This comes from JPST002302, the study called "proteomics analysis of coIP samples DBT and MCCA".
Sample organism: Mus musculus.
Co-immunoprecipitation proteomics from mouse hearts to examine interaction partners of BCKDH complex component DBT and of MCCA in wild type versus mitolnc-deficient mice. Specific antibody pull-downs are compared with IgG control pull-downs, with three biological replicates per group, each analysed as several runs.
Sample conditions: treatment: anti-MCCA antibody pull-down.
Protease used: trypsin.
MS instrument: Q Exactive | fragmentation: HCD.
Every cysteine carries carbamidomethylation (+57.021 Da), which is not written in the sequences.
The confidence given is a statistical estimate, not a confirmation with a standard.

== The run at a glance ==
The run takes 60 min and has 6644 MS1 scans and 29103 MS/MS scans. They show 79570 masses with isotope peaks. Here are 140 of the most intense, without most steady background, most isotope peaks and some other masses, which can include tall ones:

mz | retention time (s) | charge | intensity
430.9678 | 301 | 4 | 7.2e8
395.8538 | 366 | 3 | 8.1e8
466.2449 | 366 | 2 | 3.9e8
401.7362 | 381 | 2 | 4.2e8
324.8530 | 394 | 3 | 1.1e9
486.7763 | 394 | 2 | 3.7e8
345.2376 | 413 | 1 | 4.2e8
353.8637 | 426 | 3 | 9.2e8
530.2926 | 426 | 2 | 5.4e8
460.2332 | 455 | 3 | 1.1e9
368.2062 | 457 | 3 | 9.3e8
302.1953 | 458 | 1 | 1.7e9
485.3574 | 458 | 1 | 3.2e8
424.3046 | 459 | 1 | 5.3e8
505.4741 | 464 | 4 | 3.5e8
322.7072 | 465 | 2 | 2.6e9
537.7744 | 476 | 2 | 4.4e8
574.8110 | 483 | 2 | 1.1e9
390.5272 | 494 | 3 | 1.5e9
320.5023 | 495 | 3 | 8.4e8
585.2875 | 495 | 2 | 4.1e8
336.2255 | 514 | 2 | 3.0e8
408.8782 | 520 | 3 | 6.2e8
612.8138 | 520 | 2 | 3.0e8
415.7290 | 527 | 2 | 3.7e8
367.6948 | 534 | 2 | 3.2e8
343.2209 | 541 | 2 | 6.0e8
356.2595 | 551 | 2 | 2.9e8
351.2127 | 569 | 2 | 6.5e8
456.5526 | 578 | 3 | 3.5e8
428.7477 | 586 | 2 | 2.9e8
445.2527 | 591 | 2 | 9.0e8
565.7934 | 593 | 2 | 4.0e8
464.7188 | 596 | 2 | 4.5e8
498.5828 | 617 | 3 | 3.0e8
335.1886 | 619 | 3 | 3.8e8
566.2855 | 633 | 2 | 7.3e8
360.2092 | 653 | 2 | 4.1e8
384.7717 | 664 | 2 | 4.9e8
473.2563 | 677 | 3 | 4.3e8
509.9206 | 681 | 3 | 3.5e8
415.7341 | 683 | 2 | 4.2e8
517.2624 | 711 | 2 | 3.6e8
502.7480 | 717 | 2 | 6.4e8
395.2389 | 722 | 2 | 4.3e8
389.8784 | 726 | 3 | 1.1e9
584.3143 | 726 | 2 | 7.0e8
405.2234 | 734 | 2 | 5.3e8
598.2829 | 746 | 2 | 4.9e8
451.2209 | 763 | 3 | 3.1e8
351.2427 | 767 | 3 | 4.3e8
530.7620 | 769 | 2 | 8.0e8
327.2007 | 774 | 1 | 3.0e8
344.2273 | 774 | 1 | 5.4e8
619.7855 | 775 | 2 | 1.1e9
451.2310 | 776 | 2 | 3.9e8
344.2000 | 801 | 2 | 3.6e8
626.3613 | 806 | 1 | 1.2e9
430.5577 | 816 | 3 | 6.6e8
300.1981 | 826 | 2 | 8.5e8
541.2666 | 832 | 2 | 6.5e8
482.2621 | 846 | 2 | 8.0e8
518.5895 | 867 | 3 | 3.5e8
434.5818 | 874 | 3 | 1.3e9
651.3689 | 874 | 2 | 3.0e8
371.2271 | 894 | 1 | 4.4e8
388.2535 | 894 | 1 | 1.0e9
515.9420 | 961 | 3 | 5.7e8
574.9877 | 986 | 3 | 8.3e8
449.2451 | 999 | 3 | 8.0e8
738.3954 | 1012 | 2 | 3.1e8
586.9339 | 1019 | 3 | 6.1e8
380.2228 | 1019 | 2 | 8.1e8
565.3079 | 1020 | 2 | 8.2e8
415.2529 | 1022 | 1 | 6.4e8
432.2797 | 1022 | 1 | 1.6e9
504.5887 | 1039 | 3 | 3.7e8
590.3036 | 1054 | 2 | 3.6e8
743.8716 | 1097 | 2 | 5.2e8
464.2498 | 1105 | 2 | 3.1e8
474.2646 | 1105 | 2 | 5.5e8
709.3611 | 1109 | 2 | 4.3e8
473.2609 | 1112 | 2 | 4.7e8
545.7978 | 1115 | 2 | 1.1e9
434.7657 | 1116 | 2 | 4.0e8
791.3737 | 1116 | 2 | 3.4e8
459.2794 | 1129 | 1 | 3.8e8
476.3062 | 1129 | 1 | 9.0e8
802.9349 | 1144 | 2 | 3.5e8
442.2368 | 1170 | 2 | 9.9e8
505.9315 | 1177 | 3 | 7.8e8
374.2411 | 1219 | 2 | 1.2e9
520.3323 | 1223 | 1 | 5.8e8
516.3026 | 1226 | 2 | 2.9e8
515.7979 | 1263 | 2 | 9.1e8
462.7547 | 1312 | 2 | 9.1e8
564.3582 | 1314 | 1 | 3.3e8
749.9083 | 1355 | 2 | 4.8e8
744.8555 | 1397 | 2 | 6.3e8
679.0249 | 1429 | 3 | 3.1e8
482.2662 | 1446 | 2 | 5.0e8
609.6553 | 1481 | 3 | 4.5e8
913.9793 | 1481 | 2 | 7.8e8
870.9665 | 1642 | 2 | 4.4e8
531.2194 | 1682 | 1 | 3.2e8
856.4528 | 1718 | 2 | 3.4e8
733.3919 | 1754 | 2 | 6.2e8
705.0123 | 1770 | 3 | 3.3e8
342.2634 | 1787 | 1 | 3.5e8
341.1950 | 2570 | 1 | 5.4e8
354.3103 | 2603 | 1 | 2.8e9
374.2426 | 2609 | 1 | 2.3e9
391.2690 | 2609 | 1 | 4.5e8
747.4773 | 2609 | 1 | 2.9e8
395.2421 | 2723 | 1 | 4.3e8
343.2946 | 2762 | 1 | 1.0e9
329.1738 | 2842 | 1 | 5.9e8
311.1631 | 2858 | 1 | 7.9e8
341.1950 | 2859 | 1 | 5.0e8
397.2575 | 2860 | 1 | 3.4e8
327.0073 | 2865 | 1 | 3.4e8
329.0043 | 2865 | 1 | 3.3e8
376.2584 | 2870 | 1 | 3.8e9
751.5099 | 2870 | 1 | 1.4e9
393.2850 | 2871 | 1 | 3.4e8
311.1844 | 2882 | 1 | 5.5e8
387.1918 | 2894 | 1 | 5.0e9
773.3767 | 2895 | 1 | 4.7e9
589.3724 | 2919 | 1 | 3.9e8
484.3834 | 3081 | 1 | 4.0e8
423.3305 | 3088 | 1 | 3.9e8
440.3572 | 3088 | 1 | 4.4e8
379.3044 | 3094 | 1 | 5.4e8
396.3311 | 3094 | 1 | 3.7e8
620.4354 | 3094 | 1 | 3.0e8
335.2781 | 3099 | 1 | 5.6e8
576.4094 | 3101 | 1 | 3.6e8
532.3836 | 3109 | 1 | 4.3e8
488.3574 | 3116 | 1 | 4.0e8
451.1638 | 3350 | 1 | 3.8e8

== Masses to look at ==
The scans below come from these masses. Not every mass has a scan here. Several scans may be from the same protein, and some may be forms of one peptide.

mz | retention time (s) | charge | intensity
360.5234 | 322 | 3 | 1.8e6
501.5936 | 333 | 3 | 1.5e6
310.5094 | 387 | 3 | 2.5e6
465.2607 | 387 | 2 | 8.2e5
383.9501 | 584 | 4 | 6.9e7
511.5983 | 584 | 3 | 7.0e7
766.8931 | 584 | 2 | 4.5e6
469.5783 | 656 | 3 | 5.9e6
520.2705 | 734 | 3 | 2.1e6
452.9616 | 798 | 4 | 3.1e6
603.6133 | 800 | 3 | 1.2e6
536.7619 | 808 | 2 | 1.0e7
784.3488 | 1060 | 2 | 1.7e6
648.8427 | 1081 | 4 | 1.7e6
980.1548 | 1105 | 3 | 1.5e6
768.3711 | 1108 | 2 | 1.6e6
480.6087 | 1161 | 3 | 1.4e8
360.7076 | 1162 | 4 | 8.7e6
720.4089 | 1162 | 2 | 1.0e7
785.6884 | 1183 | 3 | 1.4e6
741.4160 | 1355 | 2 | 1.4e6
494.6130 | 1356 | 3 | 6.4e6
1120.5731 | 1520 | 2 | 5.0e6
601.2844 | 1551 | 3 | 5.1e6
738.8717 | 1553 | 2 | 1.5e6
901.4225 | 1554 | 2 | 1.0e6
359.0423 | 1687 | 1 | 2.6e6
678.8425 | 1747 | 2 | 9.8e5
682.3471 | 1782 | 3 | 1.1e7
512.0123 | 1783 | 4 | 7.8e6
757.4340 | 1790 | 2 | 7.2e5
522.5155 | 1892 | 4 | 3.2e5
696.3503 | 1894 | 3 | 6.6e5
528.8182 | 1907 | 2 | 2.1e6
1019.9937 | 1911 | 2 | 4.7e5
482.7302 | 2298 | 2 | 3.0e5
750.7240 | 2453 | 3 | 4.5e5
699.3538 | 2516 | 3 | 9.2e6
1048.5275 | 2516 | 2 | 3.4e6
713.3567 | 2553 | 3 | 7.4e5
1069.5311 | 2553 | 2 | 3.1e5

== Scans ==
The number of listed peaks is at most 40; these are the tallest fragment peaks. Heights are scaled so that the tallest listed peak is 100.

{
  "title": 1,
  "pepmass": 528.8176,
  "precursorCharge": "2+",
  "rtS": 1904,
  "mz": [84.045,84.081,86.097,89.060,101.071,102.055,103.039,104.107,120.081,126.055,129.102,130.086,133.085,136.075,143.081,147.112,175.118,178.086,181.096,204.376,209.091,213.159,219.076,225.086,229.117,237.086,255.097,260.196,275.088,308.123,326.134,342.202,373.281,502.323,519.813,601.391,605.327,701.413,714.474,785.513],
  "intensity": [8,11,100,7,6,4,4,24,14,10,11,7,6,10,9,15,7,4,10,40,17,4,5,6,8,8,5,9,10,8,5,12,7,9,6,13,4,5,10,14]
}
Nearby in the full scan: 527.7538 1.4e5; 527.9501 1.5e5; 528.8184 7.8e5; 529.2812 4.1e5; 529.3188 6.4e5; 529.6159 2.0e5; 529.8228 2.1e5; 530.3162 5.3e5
Peak assignments:
y1 +K	147.11
y2 +L	260.20
y3 +L	373.28
y4 +E	502.32
y5 +V	601.39
y6 +L	714.47
y7 +A	785.51
y1-H2O	129.10
y1-NH3	130.09
b2-NH3	255.10
b3-NH3	326.13
a1	143.08
precursor-H2O++	519.81
int LV	213.16
int VE	229.12
int LVE	342.20
immonium E-H2O	84.05
immonium K-NH3	84.08
immonium L/I	86.10
immonium Q	101.07
immonium E	102.06
Proposed peptides:
1) (ac)-QTALVELLK (fair)
Protein: Albumin (ALB, P02769, Bos taurus), a common contaminant, if the peptide is right

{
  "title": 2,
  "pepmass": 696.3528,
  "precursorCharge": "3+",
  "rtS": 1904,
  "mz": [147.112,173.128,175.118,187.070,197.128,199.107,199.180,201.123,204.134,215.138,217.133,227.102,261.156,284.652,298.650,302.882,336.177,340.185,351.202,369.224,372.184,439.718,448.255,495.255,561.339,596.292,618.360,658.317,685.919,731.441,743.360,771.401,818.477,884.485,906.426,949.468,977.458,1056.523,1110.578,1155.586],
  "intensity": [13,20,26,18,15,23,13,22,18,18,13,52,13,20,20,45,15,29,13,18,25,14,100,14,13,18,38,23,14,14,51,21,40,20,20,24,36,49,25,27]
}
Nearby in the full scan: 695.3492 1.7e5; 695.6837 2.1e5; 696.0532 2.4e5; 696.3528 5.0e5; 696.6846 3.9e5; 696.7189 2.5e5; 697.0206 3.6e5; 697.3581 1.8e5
Peak assignments:
y1 +K	147.11
y2 +N	261.16
y4 +YA	495.26
y5 +Y	658.32
y6 +L	771.40
y7 +L	884.49
y9 +PE	1110.58
b2 +(ac)-RH	336.18
b4 +PY	596.29
b4++	298.65
b5 +F	743.36
b5++	372.18
b6 +Y	906.43
b7 +A	977.46
a7	949.47
int PEL	340.19
Proposed peptides:
1) (ac)-RHPYFYAPELLYYANK (good)
Protein: Albumin (ALB, P02769, Bos taurus), a common contaminant

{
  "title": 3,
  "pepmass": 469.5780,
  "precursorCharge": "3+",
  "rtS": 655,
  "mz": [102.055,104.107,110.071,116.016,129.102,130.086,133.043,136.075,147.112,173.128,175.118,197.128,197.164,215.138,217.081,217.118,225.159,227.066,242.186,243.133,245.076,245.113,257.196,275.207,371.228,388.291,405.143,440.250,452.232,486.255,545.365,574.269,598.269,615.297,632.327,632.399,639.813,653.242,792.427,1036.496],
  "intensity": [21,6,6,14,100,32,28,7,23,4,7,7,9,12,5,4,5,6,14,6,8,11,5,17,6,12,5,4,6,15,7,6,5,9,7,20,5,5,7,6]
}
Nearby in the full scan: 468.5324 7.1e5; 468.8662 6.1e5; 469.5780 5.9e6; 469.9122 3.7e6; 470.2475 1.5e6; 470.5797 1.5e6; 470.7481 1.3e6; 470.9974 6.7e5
Peak assignments:
y1 +K	147.11
y2 +K	275.21
y3 +L	388.29
y5 +TE(me)	632.40
y6 +C	792.43
y8 +DE	1036.50
y10++ +LE	639.81
b2 +KL	242.19
b3 +E	371.23
b4 +D	486.26
b5 +E	615.30
y1-H2O	129.10
y1-NH3	130.09
y2-H2O	257.20
y7-H2O++	452.23
y9-H2O++	574.27
b2-NH3	225.16
b5-NH3	598.27
int CTE(me)	405.14
immonium E	102.06
immonium C(cam)	133.04
Proposed peptides:
1) KLEDECTE(me)LKK (good)
Protein: Myosin-7B (Myh7b, A2AQP0)

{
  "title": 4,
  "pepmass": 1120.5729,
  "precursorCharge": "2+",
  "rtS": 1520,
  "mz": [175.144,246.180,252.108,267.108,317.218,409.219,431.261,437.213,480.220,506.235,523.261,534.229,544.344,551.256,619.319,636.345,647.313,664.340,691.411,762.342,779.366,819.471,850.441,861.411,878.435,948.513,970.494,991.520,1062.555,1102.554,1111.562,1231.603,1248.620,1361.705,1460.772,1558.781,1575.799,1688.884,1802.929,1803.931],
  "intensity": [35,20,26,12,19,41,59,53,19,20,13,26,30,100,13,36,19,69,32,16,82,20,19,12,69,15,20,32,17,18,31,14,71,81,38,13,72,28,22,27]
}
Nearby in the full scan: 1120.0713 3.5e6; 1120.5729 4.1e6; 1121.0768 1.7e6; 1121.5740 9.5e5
Peak assignments:
y3 +LGK	317.22
y7	819.47
y9 +GD	991.52
y12 +QEL	1361.71
y13 +V	1460.77
b7	779.37
b8 +V	878.44
b11 +QEL	1248.62
b6-H2O	647.31
b7-NH3	762.34
b8-NH3	861.41
b11-NH3	1231.60
precursor-NH3++	1111.56
Proposed peptides:
1) NKDGHINVQELGDVM(ox)KQLGK with an M+1 precursor (tentative)
2) NKDGHINVQ(deam)ELGDVM(ox)KQLGK (speculative)
Protein: Calm5 protein (Calm5, B9EI00), if the peptide is right

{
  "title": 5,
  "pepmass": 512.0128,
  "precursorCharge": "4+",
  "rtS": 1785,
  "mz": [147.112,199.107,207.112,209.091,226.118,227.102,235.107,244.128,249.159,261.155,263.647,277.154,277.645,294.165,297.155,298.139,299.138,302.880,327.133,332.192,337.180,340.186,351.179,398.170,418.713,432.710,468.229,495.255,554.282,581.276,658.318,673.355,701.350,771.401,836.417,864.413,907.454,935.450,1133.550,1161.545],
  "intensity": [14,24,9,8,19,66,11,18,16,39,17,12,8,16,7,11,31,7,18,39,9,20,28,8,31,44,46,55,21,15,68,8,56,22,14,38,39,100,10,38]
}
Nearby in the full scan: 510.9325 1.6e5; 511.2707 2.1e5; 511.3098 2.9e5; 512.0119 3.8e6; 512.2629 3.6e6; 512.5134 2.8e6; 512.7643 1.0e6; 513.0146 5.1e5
Compared with scan 2, this peptide measures about 42.01 Da lighter. Shared peaks include scan 2's y1, y2, y4, y5 and y6. Moved by the same mass, divided by the ion's charge: that scan's b2 to 294.17, b4 to 554.28, b4++ to 277.65, b5 to 701.35, b5++ to 351.18.
Peak assignments:
y1 +K	147.11
y2 +N	261.16
y3 +A	332.19
y4 +Y	495.26
y5 +Y	658.32
y6 +L	771.40
b2 +RH	294.17
b4 +PY	554.28
b4++	277.65
b5 +F	701.35
b5++	351.18
b6 +Y	864.41
b6++	432.71
b7 +A	935.45
b7++	468.23
b9 +PE	1161.55
b9++	581.28
y2-NH3	244.13
a5	673.36
a6	836.42
a7	907.45
a9	1133.55
int PE-CO	199.11
int YA-CO	207.11
int PE-H2O	209.09
int PE	227.10
int YA	235.11
int LY-CO	249.16
int LY	277.15
int APE	298.14
int YY-CO	299.14
int YY	327.13
int PEL	340.19
int YYA	398.17
Proposed peptides:
1) RHPYFYAPELLYYANK (firm)
Protein: Albumin (ALB, P02769, Bos taurus), a common contaminant

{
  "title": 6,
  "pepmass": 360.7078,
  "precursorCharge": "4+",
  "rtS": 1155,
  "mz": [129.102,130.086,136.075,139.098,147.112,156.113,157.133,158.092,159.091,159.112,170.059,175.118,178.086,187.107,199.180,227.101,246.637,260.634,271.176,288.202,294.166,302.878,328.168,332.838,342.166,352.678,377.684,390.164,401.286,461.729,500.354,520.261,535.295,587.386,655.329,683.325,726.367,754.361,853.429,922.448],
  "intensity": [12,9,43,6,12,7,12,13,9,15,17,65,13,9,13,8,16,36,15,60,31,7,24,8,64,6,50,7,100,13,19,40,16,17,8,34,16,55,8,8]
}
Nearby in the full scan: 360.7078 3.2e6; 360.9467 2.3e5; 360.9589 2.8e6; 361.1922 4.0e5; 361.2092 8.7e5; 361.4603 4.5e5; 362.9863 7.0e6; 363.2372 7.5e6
Peak assignments:
y1 +R	175.12
y2 +L	288.20
y3 +L	401.29
y4 +V	500.35
y5 +S	587.39
b2 +RH	294.17
b4 +PE	520.26
b4++	260.63
b5 +Y	683.33
b5++	342.17
b6 +A	754.36
b6++	377.68
b7 +V	853.43
y1-NH3	158.09
y2-NH3	271.18
b3-H2O++	187.11
b8-H2O	922.45
b8-H2O++	461.73
a5	655.33
a6	726.37
int PE	227.10
int PEY	390.16
immonium Y	136.08
Proposed peptides:
1) RHPEYAVSVLLR (firm)
Protein: Albumin (ALB, P02769, Bos taurus), a common contaminant

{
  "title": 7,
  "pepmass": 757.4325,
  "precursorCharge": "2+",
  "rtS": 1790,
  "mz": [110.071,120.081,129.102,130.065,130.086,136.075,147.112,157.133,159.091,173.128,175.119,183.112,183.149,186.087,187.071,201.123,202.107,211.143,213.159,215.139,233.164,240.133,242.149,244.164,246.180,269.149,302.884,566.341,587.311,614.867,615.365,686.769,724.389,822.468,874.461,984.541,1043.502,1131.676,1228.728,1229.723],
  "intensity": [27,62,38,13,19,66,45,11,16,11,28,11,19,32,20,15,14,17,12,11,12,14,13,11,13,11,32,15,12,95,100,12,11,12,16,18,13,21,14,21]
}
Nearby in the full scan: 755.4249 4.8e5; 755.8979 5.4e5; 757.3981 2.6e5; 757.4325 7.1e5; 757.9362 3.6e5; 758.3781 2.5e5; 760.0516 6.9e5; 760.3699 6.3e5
Peak assignments:
y1 +K	147.11
y2 +V	246.18
y7	822.47
y10 +PLV	1131.68
y10++	566.34
y11 +P	1228.73
y11++	614.87
b2 +GQ(deam)	187.07
y1-H2O	129.10
y1-NH3	130.09
immonium F	120.08
y11++ iso1	615.37
Proposed peptides:
1) GQ(deam)VPPLVTTNFLVK (good)
Protein: SEC24 homolog C, COPII coat complex component (Sec24c, G3X972)

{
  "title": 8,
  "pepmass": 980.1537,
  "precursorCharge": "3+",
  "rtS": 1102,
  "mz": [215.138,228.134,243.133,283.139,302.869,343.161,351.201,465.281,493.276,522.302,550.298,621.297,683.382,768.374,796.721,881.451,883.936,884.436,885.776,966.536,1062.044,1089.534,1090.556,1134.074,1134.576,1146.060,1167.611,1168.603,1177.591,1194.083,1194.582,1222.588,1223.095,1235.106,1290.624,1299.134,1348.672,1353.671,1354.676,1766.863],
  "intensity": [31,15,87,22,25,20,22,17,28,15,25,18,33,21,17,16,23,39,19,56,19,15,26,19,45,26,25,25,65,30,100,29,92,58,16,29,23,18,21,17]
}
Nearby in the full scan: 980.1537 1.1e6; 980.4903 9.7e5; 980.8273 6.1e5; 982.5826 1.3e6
Peak assignments:
y8	768.37
y9 +L	881.45
y22++	1062.04
y23++ +G	1090.56
y24++ +S	1134.07
y25++ +S	1177.59
y26++ +D	1235.11
y27++ +Q	1299.13
y28++ +V	1348.67
b2 +IE	243.13
y27-NH3++	1290.62
a2	215.14
int VQD	343.16
y24++ iso1	1134.58
Proposed peptides:
1) IEVQDSSGGTTALRPSASTQALSSSVSSSK (good)
Protein: DNA damage-binding protein 1 (Ddb1, Q3U1J4)

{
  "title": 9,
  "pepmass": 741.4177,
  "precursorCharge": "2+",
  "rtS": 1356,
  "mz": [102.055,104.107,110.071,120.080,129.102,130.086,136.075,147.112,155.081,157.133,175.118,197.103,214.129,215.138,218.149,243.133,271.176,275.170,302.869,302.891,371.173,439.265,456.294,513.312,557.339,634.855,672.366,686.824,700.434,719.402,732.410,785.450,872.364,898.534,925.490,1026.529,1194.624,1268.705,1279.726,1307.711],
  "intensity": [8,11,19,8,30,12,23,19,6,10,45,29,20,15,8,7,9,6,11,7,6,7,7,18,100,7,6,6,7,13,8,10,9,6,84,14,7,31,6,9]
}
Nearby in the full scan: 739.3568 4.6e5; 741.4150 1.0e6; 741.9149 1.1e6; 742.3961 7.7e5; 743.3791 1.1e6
Peak assignments:
y1 +R	175.12
y4 +PAL	456.29
y5 +T	557.34
y6 +D	672.37
y7 +L	785.45
y8 +I	898.53
y11 +PCL	1268.71
y11++	634.86
b2 +GR	214.13
b8	925.49
b9 +T	1026.53
b11 +PA	1194.62
b12 +L	1307.71
y2-NH3	271.18
y4-NH3	439.27
b2-NH3	197.10
precursor-H2O++	732.41
int PCL	371.17
Proposed peptides:
1) GRPCLILDTPALR (firm)
Protein: Nebulette (Nebl, B7ZCI2)

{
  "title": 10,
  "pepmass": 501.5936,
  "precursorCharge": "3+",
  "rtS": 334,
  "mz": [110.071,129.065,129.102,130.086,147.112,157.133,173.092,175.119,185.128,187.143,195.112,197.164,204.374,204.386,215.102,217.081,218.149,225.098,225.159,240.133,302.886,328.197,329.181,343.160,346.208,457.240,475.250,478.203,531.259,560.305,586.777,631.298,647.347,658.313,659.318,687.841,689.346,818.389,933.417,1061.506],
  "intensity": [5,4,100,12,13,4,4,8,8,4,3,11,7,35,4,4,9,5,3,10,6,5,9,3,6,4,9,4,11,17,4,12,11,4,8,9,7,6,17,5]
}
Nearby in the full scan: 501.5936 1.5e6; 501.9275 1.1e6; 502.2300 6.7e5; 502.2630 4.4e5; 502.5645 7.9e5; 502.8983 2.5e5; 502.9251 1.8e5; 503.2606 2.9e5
Peak assignments:
y1 +R	175.12
y11++	631.30
y12++ +L	687.84
b4	531.26
b11++	586.78
b2-NH3	225.16
Proposed peptides:
1) KLECTLPDGTGRR (speculative)
2) KIAEQ(deam)ELLDASER (speculative)
The fragments do not clearly separate these candidates.

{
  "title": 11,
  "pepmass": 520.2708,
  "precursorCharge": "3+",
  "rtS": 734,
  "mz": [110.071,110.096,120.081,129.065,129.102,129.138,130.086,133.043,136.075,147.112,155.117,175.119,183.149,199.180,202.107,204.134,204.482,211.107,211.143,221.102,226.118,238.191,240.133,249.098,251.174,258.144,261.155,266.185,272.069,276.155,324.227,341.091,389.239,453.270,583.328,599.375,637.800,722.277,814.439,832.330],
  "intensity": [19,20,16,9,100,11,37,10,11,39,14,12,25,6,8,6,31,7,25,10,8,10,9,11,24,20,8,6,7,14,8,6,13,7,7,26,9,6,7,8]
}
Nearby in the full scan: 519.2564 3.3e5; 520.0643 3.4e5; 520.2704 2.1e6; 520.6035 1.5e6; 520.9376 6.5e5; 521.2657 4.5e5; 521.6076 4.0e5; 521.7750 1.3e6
Peak assignments:
y1 +K	147.11
y2 +E	276.16
y3 +L	389.24
y5 +PL	599.38
b6	832.33
y1-H2O	129.10
y1-NH3	130.09
y2-H2O	258.14
b2-NH3	251.17
int PLL	324.23
int PLLE	453.27
immonium C(cam)	133.04
Proposed peptides:
1) (+26)-LKECCDKPLLEK (tentative)
Protein: Albumin (ALB, P02769, Bos taurus), a common contaminant, if the peptide is right

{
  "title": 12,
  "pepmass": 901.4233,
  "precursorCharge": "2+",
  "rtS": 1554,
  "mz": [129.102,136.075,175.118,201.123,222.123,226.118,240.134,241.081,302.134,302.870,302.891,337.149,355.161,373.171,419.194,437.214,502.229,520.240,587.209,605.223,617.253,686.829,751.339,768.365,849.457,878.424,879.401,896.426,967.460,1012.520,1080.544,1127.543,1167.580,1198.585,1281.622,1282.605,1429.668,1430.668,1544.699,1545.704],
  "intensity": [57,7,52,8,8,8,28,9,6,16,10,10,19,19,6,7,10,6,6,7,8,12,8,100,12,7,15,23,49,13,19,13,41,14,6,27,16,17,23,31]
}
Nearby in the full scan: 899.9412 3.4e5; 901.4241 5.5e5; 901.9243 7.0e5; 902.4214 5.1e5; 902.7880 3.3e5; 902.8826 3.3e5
Peak assignments:
y1 +R	175.12
y3 +FD	437.21
y6 +PSF	768.37
y7 +Q	896.43
y8 +A	967.46
y9 +L	1080.54
y10 +S	1167.58
y11 +D	1282.61
y12 +F	1429.67
y13 +D	1544.70
b3 +EKD	373.17
b4 +F	520.24
y6-NH3	751.34
y7-NH3	879.40
b2-H2O	240.13
b3-H2O	355.16
b4-H2O	502.23
b5-H2O	617.25
int SL	201.12
int QP	226.12
y12 iso1	1430.67
y13 iso1	1545.70
Proposed peptides:
1) EKDFDSLAQPSFFDR (firm)
Protein: Collagen alpha-2(VI) chain (Col6a2, Q02788)

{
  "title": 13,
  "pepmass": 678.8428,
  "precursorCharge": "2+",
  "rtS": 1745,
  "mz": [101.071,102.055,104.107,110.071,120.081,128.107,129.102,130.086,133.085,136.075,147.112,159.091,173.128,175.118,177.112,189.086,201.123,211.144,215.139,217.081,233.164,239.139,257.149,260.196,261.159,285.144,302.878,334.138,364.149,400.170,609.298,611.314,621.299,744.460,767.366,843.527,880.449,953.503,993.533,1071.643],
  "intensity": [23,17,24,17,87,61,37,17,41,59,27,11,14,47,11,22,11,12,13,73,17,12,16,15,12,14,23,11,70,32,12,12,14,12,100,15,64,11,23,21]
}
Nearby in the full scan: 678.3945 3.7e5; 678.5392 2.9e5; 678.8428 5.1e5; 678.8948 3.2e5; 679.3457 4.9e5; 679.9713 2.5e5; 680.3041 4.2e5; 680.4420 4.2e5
Peak assignments:
y1 +R	175.12
y5	609.30
y7 +GT	767.37
y8 +L	880.45
y9 +L	993.53
b2 +SE	217.08
b3 +F	364.15
a2	189.09
int FL-CO	233.16
int FL	261.16
immonium E	102.06
immonium F	120.08
Proposed peptides:
1) SEFLLGTFTGER (firm)
Protein: Collagen alpha-6(VI) chain (Col6a6, Q8C6K9)

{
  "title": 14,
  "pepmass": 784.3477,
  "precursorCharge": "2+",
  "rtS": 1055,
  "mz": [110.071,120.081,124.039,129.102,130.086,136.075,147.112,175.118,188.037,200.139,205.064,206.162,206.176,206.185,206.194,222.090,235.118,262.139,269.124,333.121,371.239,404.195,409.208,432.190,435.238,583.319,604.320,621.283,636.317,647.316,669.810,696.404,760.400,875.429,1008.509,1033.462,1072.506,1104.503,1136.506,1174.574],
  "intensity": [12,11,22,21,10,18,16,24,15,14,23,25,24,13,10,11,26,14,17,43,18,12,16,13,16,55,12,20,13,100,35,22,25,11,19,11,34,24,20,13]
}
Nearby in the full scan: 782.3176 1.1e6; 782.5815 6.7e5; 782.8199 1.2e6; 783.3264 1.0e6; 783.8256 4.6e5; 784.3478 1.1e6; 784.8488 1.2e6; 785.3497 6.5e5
Peak assignments:
y1 +R	175.12
y3 +M(ox)L	435.24
y5 +PD	647.32
y6 +I	760.40
y7 +D	875.43
y3-CH4SO	371.24
y5-CH4SO	583.32
y6-CH4SO	696.40
Proposed peptides:
1) GMQVNM(diox)DIPDM(ox)LR (speculative)
Protein: Nebulette (Nebl, B7ZCI2), if the peptide is right

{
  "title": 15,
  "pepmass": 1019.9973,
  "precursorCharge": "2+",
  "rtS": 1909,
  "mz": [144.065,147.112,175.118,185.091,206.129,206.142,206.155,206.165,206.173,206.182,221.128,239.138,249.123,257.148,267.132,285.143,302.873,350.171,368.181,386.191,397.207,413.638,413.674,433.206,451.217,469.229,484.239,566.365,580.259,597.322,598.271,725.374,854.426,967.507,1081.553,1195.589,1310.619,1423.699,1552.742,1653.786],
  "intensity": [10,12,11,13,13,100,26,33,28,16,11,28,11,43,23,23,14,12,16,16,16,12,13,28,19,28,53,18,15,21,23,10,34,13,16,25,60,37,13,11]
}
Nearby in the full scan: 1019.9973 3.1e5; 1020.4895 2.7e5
Peak assignments:
y1 +K	147.11
y3 +SY	397.21
y4 +S	484.24
y5 +I	597.32
y6 +Q	725.37
y7 +E	854.43
y8 +I	967.51
y9 +N	1081.55
y10 +N	1195.59
y11 +D	1310.62
y12 +I	1423.70
y13 +E	1552.74
y14 +T	1653.79
b2 +(ac)-EL	285.14
b3 +T	386.19
b2-H2O	267.13
b3-H2O	368.18
b4-H2O	469.23
b5-H2O	598.27
a1	144.07
a2	257.15
int ISSY	451.22
Proposed peptides:
1) (ac)-ELTTEIDNNIEQISSYK (fair)
Protein: Keratin, type I cytoskeletal 10 (KRT10, P13645, Homo sapiens) (or a close relative), a common contaminant, if the peptide is right

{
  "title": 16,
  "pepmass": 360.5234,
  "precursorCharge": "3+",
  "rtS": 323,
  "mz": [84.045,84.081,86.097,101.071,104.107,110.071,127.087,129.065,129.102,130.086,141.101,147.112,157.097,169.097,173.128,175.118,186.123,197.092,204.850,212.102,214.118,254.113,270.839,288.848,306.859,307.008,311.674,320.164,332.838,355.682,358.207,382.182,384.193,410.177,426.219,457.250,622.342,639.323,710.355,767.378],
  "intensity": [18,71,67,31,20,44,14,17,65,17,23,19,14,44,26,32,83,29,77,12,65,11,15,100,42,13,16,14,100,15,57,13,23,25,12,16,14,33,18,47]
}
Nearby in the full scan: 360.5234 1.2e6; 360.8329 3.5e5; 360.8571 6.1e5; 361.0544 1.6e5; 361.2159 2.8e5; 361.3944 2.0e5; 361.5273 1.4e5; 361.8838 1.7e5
Peak assignments:
y1 +K	147.11
y3 +PN	358.21
y6 +GSH	639.32
y6++	320.16
y7 +A	710.36
y7++	355.68
y8 +G	767.38
y8++	384.19
b2 +VN	214.12
y1-H2O	129.10
y1-NH3	130.09
b2-NH3	197.09
a2	186.12
immonium K-NH3	84.08
immonium H	110.07
Proposed peptides:
1) VNVGAGSHPNK (firm)
Protein: Filamin-A (Flna, Q8BTM8)

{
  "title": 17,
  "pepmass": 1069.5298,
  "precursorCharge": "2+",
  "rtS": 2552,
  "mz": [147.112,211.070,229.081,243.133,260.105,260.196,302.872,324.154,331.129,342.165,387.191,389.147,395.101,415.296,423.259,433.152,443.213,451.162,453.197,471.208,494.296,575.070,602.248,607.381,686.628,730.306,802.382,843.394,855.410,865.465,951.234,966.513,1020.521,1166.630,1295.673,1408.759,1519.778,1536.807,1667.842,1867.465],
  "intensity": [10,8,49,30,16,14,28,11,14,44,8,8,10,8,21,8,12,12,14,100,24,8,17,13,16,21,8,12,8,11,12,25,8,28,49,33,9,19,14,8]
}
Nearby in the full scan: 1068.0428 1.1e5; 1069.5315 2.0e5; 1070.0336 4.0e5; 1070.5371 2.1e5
Peak assignments:
y1 +K	147.11
y2 +L	260.20
y3 +Y	423.26
y4 +A	494.30
y5 +L	607.38
y7 +EE	865.47
y8 +T	966.51
y10 +SL	1166.63
y11 +E	1295.67
y12 +I	1408.76
y13 +Q	1536.81
y14 +M	1667.84
b2 +(ac)-AD	229.08
b3 +L	342.17
b4 +E	471.21
b5 +M	602.25
b6 +Q	730.31
b7 +I	843.39
y13-NH3	1519.78
b2-H2O	211.07
b3-H2O	324.15
b4-H2O	453.20
a4	443.21
int LE	243.13
int MQ	260.11
int EMQ	389.15
Proposed peptides:
1) (ac)-ADLEMQIESLTEELAYLK (good)
Protein: Keratin, type I cytoskeletal 10 (KRT10, P13645, Homo sapiens) (or a close relative), a common contaminant

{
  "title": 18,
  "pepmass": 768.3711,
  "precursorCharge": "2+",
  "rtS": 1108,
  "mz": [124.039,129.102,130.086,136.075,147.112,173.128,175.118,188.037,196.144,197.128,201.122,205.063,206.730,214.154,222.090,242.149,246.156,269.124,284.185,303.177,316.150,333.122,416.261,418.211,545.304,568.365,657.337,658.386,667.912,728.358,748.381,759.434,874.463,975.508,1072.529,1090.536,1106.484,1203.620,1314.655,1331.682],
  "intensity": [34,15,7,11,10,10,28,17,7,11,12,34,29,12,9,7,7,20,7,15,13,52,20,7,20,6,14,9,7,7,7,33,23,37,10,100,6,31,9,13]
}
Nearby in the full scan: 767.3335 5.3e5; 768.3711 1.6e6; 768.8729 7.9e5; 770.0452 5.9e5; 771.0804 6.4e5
Peak assignments:
y1 +R	175.12
y2 +Q	303.18
y3 +I	416.26
y4 +E	545.30
y5 +L	658.39
y6 +T	759.43
y7 +D	874.46
y8 +T	975.51
y9 +D	1090.54
y10 +I	1203.62
y11 +Q	1331.68
b2 +GM(ox)	205.06
b3 +Q	333.12
y9-H2O	1072.53
y11-NH3	1314.66
y11-H2O++	657.34
b3-CH4SO	269.12
int QI-CO	214.15
int QI	242.15
Proposed peptides:
1) GM(ox)QIDTDTLEIQR (firm)
Protein: Nebulette (Nebl, B7ZCI2)

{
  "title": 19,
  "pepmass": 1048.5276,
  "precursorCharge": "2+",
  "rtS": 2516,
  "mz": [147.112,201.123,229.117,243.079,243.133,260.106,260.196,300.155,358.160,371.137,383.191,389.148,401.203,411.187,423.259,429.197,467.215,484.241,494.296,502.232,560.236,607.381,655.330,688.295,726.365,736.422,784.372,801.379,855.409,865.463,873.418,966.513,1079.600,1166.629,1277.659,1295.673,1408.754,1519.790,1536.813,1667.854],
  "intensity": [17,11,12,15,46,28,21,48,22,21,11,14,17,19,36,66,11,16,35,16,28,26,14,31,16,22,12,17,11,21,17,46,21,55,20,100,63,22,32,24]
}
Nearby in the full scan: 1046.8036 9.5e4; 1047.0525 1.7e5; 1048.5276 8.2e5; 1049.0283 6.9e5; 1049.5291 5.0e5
Against scan 17, this peptide measures about 42.00 Da lighter. Recurring here: that scan's y5, y7, y8, y10, y11, y12, y13 and y14. Moved by the same mass: scan 17's b3 to 300.16, b4 to 429.20, b5 to 560.24, b6 to 688.30, b7 to 801.38.
Peak assignments:
y1 +K	147.11
y2 +L	260.20
y3 +Y	423.26
y4 +A	494.30
y5 +L	607.38
y6 +E	736.42
y7 +E	865.46
y8 +T	966.51
y9 +L	1079.60
y10 +S	1166.63
y11 +E	1295.67
y12 +I	1408.75
y13 +Q	1536.81
y14 +M	1667.85
b3 +ADL	300.16
b4 +E	429.20
b5 +M	560.24
b6 +Q	688.30
b7 +I	801.38
y11-H2O	1277.66
y13-NH3	1519.79
b4-H2O	411.19
a4	401.20
int SL	201.12
int DL	229.12
int LE	243.13
int MQ	260.11
int DLE	358.16
int EMQ-H2O	371.14
int EMQ	389.15
int LEMQ	502.23
Proposed peptides:
1) ADLEMQIESLTEELAYLK (firm)
Protein: Keratin, type I cytoskeletal 10 (KRT10, P13645, Homo sapiens) (or a close relative), a common contaminant

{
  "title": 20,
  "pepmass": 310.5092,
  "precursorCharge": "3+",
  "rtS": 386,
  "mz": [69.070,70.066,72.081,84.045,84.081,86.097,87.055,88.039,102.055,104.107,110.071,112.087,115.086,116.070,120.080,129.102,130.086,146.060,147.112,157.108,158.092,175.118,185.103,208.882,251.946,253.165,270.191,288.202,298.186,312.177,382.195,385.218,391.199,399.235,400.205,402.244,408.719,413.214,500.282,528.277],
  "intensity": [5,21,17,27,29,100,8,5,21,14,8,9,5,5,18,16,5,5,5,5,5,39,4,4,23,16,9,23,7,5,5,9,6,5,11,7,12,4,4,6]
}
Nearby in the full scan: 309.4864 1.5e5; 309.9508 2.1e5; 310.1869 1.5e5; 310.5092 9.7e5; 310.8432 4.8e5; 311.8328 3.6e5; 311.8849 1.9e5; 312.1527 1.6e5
Peak assignments:
y1 +R	175.12
y2 +I	288.20
y3 +N	402.24
y6++ +REE	408.72
b2 +LR	270.19
b3 +E	399.24
b4 +E	528.28
y1-H2O	157.11
y1-NH3	158.09
y3-NH3	385.22
y6-NH3++	400.21
b2-NH3	253.17
a4	500.28
immonium E-H2O	84.05
immonium L/I	86.10
immonium N	87.06
immonium E	102.06
immonium R-NH3	112.09
Proposed peptides:
1) LREENIR (good)
Protein: Collagen alpha-6(VI) chain (Col6a6, Q8C6K9)

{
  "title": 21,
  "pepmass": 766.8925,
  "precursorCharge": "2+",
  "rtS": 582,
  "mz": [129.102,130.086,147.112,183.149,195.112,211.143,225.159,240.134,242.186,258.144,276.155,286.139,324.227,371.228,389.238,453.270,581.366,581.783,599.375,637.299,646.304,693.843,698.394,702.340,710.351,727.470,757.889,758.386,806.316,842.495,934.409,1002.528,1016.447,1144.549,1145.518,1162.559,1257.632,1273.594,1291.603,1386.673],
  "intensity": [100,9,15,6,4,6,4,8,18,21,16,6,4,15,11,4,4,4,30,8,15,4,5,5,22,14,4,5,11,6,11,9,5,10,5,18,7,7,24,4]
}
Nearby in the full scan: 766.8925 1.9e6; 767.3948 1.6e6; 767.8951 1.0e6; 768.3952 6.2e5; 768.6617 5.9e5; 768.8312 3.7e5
Peak assignments:
y1 +K	147.11
y2 +E	276.16
y3 +L	389.24
y5 +PL	599.38
y6 +K	727.47
y7 +D	842.50
y8 +C	1002.53
y9 +C	1162.56
y9++	581.78
y10 +E	1291.60
y10++	646.30
y11++ +K	710.35
b2 +LK	242.19
b3 +E	371.23
b6 +CCD	806.32
b7 +K	934.41
b9 +PL	1144.55
b10 +L	1257.63
b11 +E	1386.67
b11++	693.84
y1-H2O	129.10
y1-NH3	130.09
y2-H2O	258.14
y5-H2O	581.37
y10-H2O	1273.59
y10-H2O++	637.30
b2-NH3	225.16
precursor-H2O++	757.89
precursor-NH3++	758.39
int PL-CO	183.15
int PL	211.14
int PLL	324.23
int PLLE	453.27
Proposed peptides:
1) LKECCDKPLLEK (firm)
Protein: Albumin (ALB, P02769, Bos taurus), a common contaminant

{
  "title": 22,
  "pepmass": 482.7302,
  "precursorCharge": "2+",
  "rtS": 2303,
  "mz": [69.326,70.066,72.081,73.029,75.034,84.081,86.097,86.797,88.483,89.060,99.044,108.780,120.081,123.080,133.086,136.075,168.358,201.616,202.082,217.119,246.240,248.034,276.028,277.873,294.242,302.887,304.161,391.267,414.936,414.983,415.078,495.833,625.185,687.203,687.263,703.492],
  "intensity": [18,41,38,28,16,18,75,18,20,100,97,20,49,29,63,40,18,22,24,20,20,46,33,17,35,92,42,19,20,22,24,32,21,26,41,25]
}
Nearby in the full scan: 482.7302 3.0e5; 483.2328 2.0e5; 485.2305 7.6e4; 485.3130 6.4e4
Peak assignments: no ion series assigned
Proposed peptides: not identified

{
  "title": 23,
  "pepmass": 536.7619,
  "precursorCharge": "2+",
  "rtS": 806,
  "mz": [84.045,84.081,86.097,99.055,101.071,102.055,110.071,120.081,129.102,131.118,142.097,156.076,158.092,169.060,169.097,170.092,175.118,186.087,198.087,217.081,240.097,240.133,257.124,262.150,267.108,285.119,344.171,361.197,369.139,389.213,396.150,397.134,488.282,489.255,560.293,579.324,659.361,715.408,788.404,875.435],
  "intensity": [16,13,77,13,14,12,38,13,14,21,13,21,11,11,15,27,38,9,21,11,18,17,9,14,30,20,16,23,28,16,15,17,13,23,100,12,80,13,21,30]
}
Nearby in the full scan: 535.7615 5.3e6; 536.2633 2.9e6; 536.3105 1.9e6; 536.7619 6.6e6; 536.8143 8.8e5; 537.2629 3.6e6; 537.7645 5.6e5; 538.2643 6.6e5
Peak assignments: no ion series assigned
Proposed peptides: unassigned

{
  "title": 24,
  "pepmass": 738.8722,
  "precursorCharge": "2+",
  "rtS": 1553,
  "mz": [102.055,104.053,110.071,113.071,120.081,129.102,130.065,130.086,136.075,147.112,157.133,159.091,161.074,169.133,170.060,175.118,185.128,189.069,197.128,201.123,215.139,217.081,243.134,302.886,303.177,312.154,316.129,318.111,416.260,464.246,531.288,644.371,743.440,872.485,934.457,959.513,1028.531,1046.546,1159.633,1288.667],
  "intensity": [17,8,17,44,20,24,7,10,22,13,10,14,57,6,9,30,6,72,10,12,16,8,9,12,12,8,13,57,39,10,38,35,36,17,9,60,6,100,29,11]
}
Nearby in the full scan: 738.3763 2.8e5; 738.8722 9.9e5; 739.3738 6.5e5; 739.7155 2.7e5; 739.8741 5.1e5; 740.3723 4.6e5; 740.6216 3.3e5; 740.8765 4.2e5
Peak assignments:
y1 +R	175.12
y2 +Q	303.18
y3 +I	416.26
y4 +D	531.29
y5 +L	644.37
y6 +V	743.44
y7 +E	872.49
y8 +S	959.51
y9 +S	1046.55
y10 +L	1159.63
y11 +E	1288.67
b2 +GM	189.07
b3 +E	318.11
y9-H2O	1028.53
a2	161.07
int LS	201.12
int EL-CO	215.14
int SE	217.08
int EL	243.13
immonium E	102.06
immonium M	104.05
Proposed peptides:
1) GMELSSEVLDIQR (firm)
Protein: Nebulette (Nebl, B7ZCI2)

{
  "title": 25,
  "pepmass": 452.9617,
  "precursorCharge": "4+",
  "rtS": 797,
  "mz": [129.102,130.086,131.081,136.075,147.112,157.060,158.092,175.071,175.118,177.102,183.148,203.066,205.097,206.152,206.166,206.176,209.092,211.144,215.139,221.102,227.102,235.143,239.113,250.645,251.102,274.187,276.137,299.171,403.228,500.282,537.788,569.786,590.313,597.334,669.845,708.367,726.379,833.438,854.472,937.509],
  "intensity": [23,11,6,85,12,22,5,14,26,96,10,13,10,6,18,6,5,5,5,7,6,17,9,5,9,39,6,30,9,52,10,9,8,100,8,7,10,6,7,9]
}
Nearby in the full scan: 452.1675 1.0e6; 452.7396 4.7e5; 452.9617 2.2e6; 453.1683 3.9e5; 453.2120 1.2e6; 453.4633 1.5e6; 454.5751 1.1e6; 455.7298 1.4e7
Peak assignments:
y1 +R	175.12
y2 +V	274.19
y3 +E	403.23
y4 +P	500.28
y4++	250.65
y5 +P	597.33
y5++	299.17
y6 +E	726.38
y7 +K	854.47
y9++ +HM(ox)	569.79
b2 +GF	205.10
y1-NH3	158.09
y6-H2O	708.37
y8-CH4SO	937.51
y9-CH4SO++	537.79
a2	177.10
int SD-CO	175.07
int SD	203.07
int EP-H2O	209.09
int TH-H2O	221.10
int EP	227.10
int TH	239.11
int M(ox)K	276.14
immonium Y	136.08
Proposed peptides:
1) GFSDYTHM(ox)KEPPEVR (firm)
Protein: Nebulette (Nebl, B7ZCI2)

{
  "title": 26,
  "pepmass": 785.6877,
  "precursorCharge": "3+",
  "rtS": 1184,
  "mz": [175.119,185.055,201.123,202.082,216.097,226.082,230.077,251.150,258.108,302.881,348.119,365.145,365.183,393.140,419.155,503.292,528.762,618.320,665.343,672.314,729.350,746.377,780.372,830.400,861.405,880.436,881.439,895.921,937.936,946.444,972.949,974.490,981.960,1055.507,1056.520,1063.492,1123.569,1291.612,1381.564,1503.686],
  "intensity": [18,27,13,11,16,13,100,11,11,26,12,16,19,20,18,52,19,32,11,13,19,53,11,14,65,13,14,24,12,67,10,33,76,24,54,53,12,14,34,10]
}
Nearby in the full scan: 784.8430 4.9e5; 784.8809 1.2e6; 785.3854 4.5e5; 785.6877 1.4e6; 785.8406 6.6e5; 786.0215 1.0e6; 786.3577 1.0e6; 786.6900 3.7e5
Peak assignments:
y1 +R	175.12
y4 +TIN	503.29
y5 +D	618.32
y6 +Q	746.38
y7 +D	861.41
y8 +I	974.49
y11 +STE	1291.61
y13 +PD	1503.69
y14++ +R	830.40
y15++ +M	895.92
y16++ +T	946.44
y17++ +A	981.96
y18++ +Y	1063.49
b2 +N(deam)N	230.08
b3 +Y	393.14
b12	1381.56
y6-NH3	729.35
y6-NH3++	365.18
y16-NH3++	937.94
y17-H2O++	972.95
a2	202.08
a3	365.15
Proposed peptides:
1) N(deam)NYATMRPDSTEIDQDTINR (tentative)
2) NN(deam)YATMRPDSTEIDQDTINR (tentative)
The site of the modification is ambiguous.
Protein: Collagen alpha-2(VI) chain (Col6a2, Q02788)

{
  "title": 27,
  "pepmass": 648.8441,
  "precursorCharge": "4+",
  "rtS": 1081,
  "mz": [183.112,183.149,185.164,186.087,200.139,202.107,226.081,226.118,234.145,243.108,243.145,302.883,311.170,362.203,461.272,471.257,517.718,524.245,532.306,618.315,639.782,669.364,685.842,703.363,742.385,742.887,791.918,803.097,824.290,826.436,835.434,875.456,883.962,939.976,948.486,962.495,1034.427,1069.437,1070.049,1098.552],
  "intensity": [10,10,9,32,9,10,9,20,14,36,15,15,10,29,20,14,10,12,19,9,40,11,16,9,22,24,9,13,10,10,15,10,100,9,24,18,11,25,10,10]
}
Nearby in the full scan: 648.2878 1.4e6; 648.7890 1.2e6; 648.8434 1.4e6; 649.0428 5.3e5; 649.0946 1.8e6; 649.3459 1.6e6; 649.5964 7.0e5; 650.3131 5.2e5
Peak assignments:
y2 +SK	234.15
y4 +GA	362.20
y5 +V	461.27
y6 +A	532.31
y7 +H	669.36
y13++	685.84
y14++ +I	742.39
y15++ +V	791.92
y16++ +S	835.43
y17++ +P	883.96
y18++ +E	948.49
y23+++	803.10
b2 +GQ	186.09
b3 +G	243.11
b8	826.44
b18++	962.50
y17-NH3++	875.46
y18-NH3++	939.98
b3-NH3	226.08
int NK	243.15
int VNKE	471.26
y14++ iso1	742.89
Proposed peptides:
1) GQGIVNKEPSVIGRPDFEHAVGASK (firm)
Protein: Nebulette (Nebl, B7ZCI2)

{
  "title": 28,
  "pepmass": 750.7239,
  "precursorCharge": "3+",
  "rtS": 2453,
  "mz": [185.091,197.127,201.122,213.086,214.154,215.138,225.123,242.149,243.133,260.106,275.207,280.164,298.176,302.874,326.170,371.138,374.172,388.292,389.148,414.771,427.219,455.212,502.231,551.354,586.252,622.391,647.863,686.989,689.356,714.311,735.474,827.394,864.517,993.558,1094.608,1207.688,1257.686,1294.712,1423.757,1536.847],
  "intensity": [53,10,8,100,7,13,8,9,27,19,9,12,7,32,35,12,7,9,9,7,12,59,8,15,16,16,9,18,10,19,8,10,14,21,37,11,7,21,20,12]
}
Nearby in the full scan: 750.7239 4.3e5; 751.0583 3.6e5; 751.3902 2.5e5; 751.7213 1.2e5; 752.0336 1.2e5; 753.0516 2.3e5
Peak assignments:
y2 +KK	275.21
y3 +L	388.29
y4 +Y	551.35
y5 +A	622.39
y6 +L	735.47
y7 +E	864.52
y8 +E	993.56
y9 +T	1094.61
y10 +L	1207.69
y11 +S	1294.71
y11++	647.86
y12 +E	1423.76
y13 +I	1536.85
b2 +(+26)-AD	213.09
b3 +L	326.17
b4 +E	455.21
b5 +M	586.25
b6 +Q	714.31
b7 +I	827.39
a2	185.09
a3	298.18
a4	427.22
int LT-H2O	197.13
int SL	201.12
int QI-CO	214.15
int LT	215.14
int LE-H2O	225.12
int QI	242.15
int LE	243.13
int MQ	260.11
int EMQ-H2O	371.14
int LEM	374.17
int EMQ	389.15
int LEMQ	502.23
Proposed peptides:
1) (+26)-ADLEMQIESLTEELAYLKK (good)
Protein: Keratin, type I cytoskeletal 10 (KRT10, P13645, Homo sapiens) (or a close relative), a common contaminant

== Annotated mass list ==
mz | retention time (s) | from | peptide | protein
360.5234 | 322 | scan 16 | VNVGAGSHPNK | Flna
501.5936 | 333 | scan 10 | KLECTLPDGTGRR (only a guess) | -
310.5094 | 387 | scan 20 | LREENIR | Col6a6
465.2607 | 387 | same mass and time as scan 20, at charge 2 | LREENIR | Col6a6
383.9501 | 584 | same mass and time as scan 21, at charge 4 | LKECCDKPLLEK | ALB of Bos taurus, a contaminant
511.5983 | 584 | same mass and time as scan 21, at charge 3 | LKECCDKPLLEK | ALB of Bos taurus, a contaminant
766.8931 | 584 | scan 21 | LKECCDKPLLEK | ALB of Bos taurus, a contaminant
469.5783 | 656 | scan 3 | KLEDECTE(me)LKK | Myh7b
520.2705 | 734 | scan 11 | (+26)-LKECCDKPLLEK (only a guess) | ALB of Bos taurus, a contaminant, if the peptide is right
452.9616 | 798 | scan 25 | GFSDYTHM(ox)KEPPEVR | Nebl
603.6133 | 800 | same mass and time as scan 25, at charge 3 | GFSDYTHM(ox)KEPPEVR | Nebl
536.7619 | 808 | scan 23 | unknown | -
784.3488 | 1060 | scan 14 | GMQVNM(diox)DIPDM(ox)LR (only a guess) | Nebl, if the peptide is right
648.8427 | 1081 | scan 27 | GQGIVNKEPSVIGRPDFEHAVGASK | Nebl
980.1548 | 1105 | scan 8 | IEVQDSSGGTTALRPSASTQALSSSVSSSK | Ddb1
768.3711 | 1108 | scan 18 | GM(ox)QIDTDTLEIQR | Nebl
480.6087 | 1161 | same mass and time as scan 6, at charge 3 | RHPEYAVSVLLR | ALB of Bos taurus, a contaminant
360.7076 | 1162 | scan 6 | RHPEYAVSVLLR | ALB of Bos taurus, a contaminant
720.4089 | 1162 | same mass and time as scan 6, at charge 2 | RHPEYAVSVLLR | ALB of Bos taurus, a contaminant
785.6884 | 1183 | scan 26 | N(deam)NYATMRPDSTEIDQDTINR (site uncertain) | Col6a2
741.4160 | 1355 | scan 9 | GRPCLILDTPALR | Nebl
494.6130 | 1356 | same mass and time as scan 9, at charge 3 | GRPCLILDTPALR | Nebl
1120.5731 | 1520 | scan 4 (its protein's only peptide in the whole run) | NKDGHINVQELGDVM(ox)KQLGK with an M+1 precursor (only a guess) | Calm5, if the peptide is right (rests on one peptide)
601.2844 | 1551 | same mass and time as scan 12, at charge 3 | EKDFDSLAQPSFFDR | Col6a2
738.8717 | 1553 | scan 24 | GMELSSEVLDIQR | Nebl
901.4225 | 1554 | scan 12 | EKDFDSLAQPSFFDR | Col6a2
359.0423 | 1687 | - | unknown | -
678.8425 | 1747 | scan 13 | SEFLLGTFTGER | Col6a6
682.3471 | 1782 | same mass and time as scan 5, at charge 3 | RHPYFYAPELLYYANK | ALB of Bos taurus, a contaminant
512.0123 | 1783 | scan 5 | RHPYFYAPELLYYANK | ALB of Bos taurus, a contaminant
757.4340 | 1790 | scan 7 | GQ(deam)VPPLVTTNFLVK | Sec24c
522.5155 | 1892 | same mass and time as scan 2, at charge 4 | (ac)-RHPYFYAPELLYYANK | ALB of Bos taurus, a contaminant
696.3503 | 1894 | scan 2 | (ac)-RHPYFYAPELLYYANK | ALB of Bos taurus, a contaminant
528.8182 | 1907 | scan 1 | (ac)-QTALVELLK (uncertain) | ALB of Bos taurus, a contaminant, if the peptide is right
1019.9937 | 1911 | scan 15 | (ac)-ELTTEIDNNIEQISSYK (uncertain) | KRT10 of Homo sapiens (or a close relative), a contaminant, if the peptide is right
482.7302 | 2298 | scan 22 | unknown | -
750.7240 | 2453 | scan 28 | (+26)-ADLEMQIESLTEELAYLKK | KRT10 of Homo sapiens (or a close relative), a contaminant
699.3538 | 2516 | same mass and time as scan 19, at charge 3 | ADLEMQIESLTEELAYLK | KRT10 of Homo sapiens (or a close relative), a contaminant
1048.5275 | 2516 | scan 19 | ADLEMQIESLTEELAYLK | KRT10 of Homo sapiens (or a close relative), a contaminant
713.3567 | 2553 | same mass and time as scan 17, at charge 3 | (ac)-ADLEMQIESLTEELAYLK | KRT10 of Homo sapiens (or a close relative), a contaminant
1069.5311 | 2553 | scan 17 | (ac)-ADLEMQIESLTEELAYLK | KRT10 of Homo sapiens (or a close relative), a contaminant

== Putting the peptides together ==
- Scans 2, 5, 6 and 21: 3 peptides of Albumin (ALB, P02769, Bos taurus), a common contaminant. These scans cover residues 168-183, 298-309 and 360-371 of its 607 residues. Scans 1 and 11 may belong here too.
- Scans 9, 18, 24, 25 and 27: 5 peptides of Nebulette (Nebl, B7ZCI2). These scans cover residues 135-149, 200-224, 424-436, 461-473 and 759-771 of its 1014 residues. Scan 14 may belong here too.
- Scans 12 and 26: 2 peptides of Collagen alpha-2(VI) chain (Col6a2, Q02788). These scans cover residues 229-248 and 1014-1028 of its 1034 residues.
- Scans 13 and 20: 2 peptides of Collagen alpha-6(VI) chain (Col6a6, Q8C6K9). These scans cover residues 559-565 and 1049-1060 of its 2265 residues.
- Scans 17, 19 and 28: 2 peptides of Keratin, type I cytoskeletal 10 (KRT10, P13645, Homo sapiens), a common contaminant. These scans cover residues 267-285 of its 584 residues. Scan 15 may belong here too.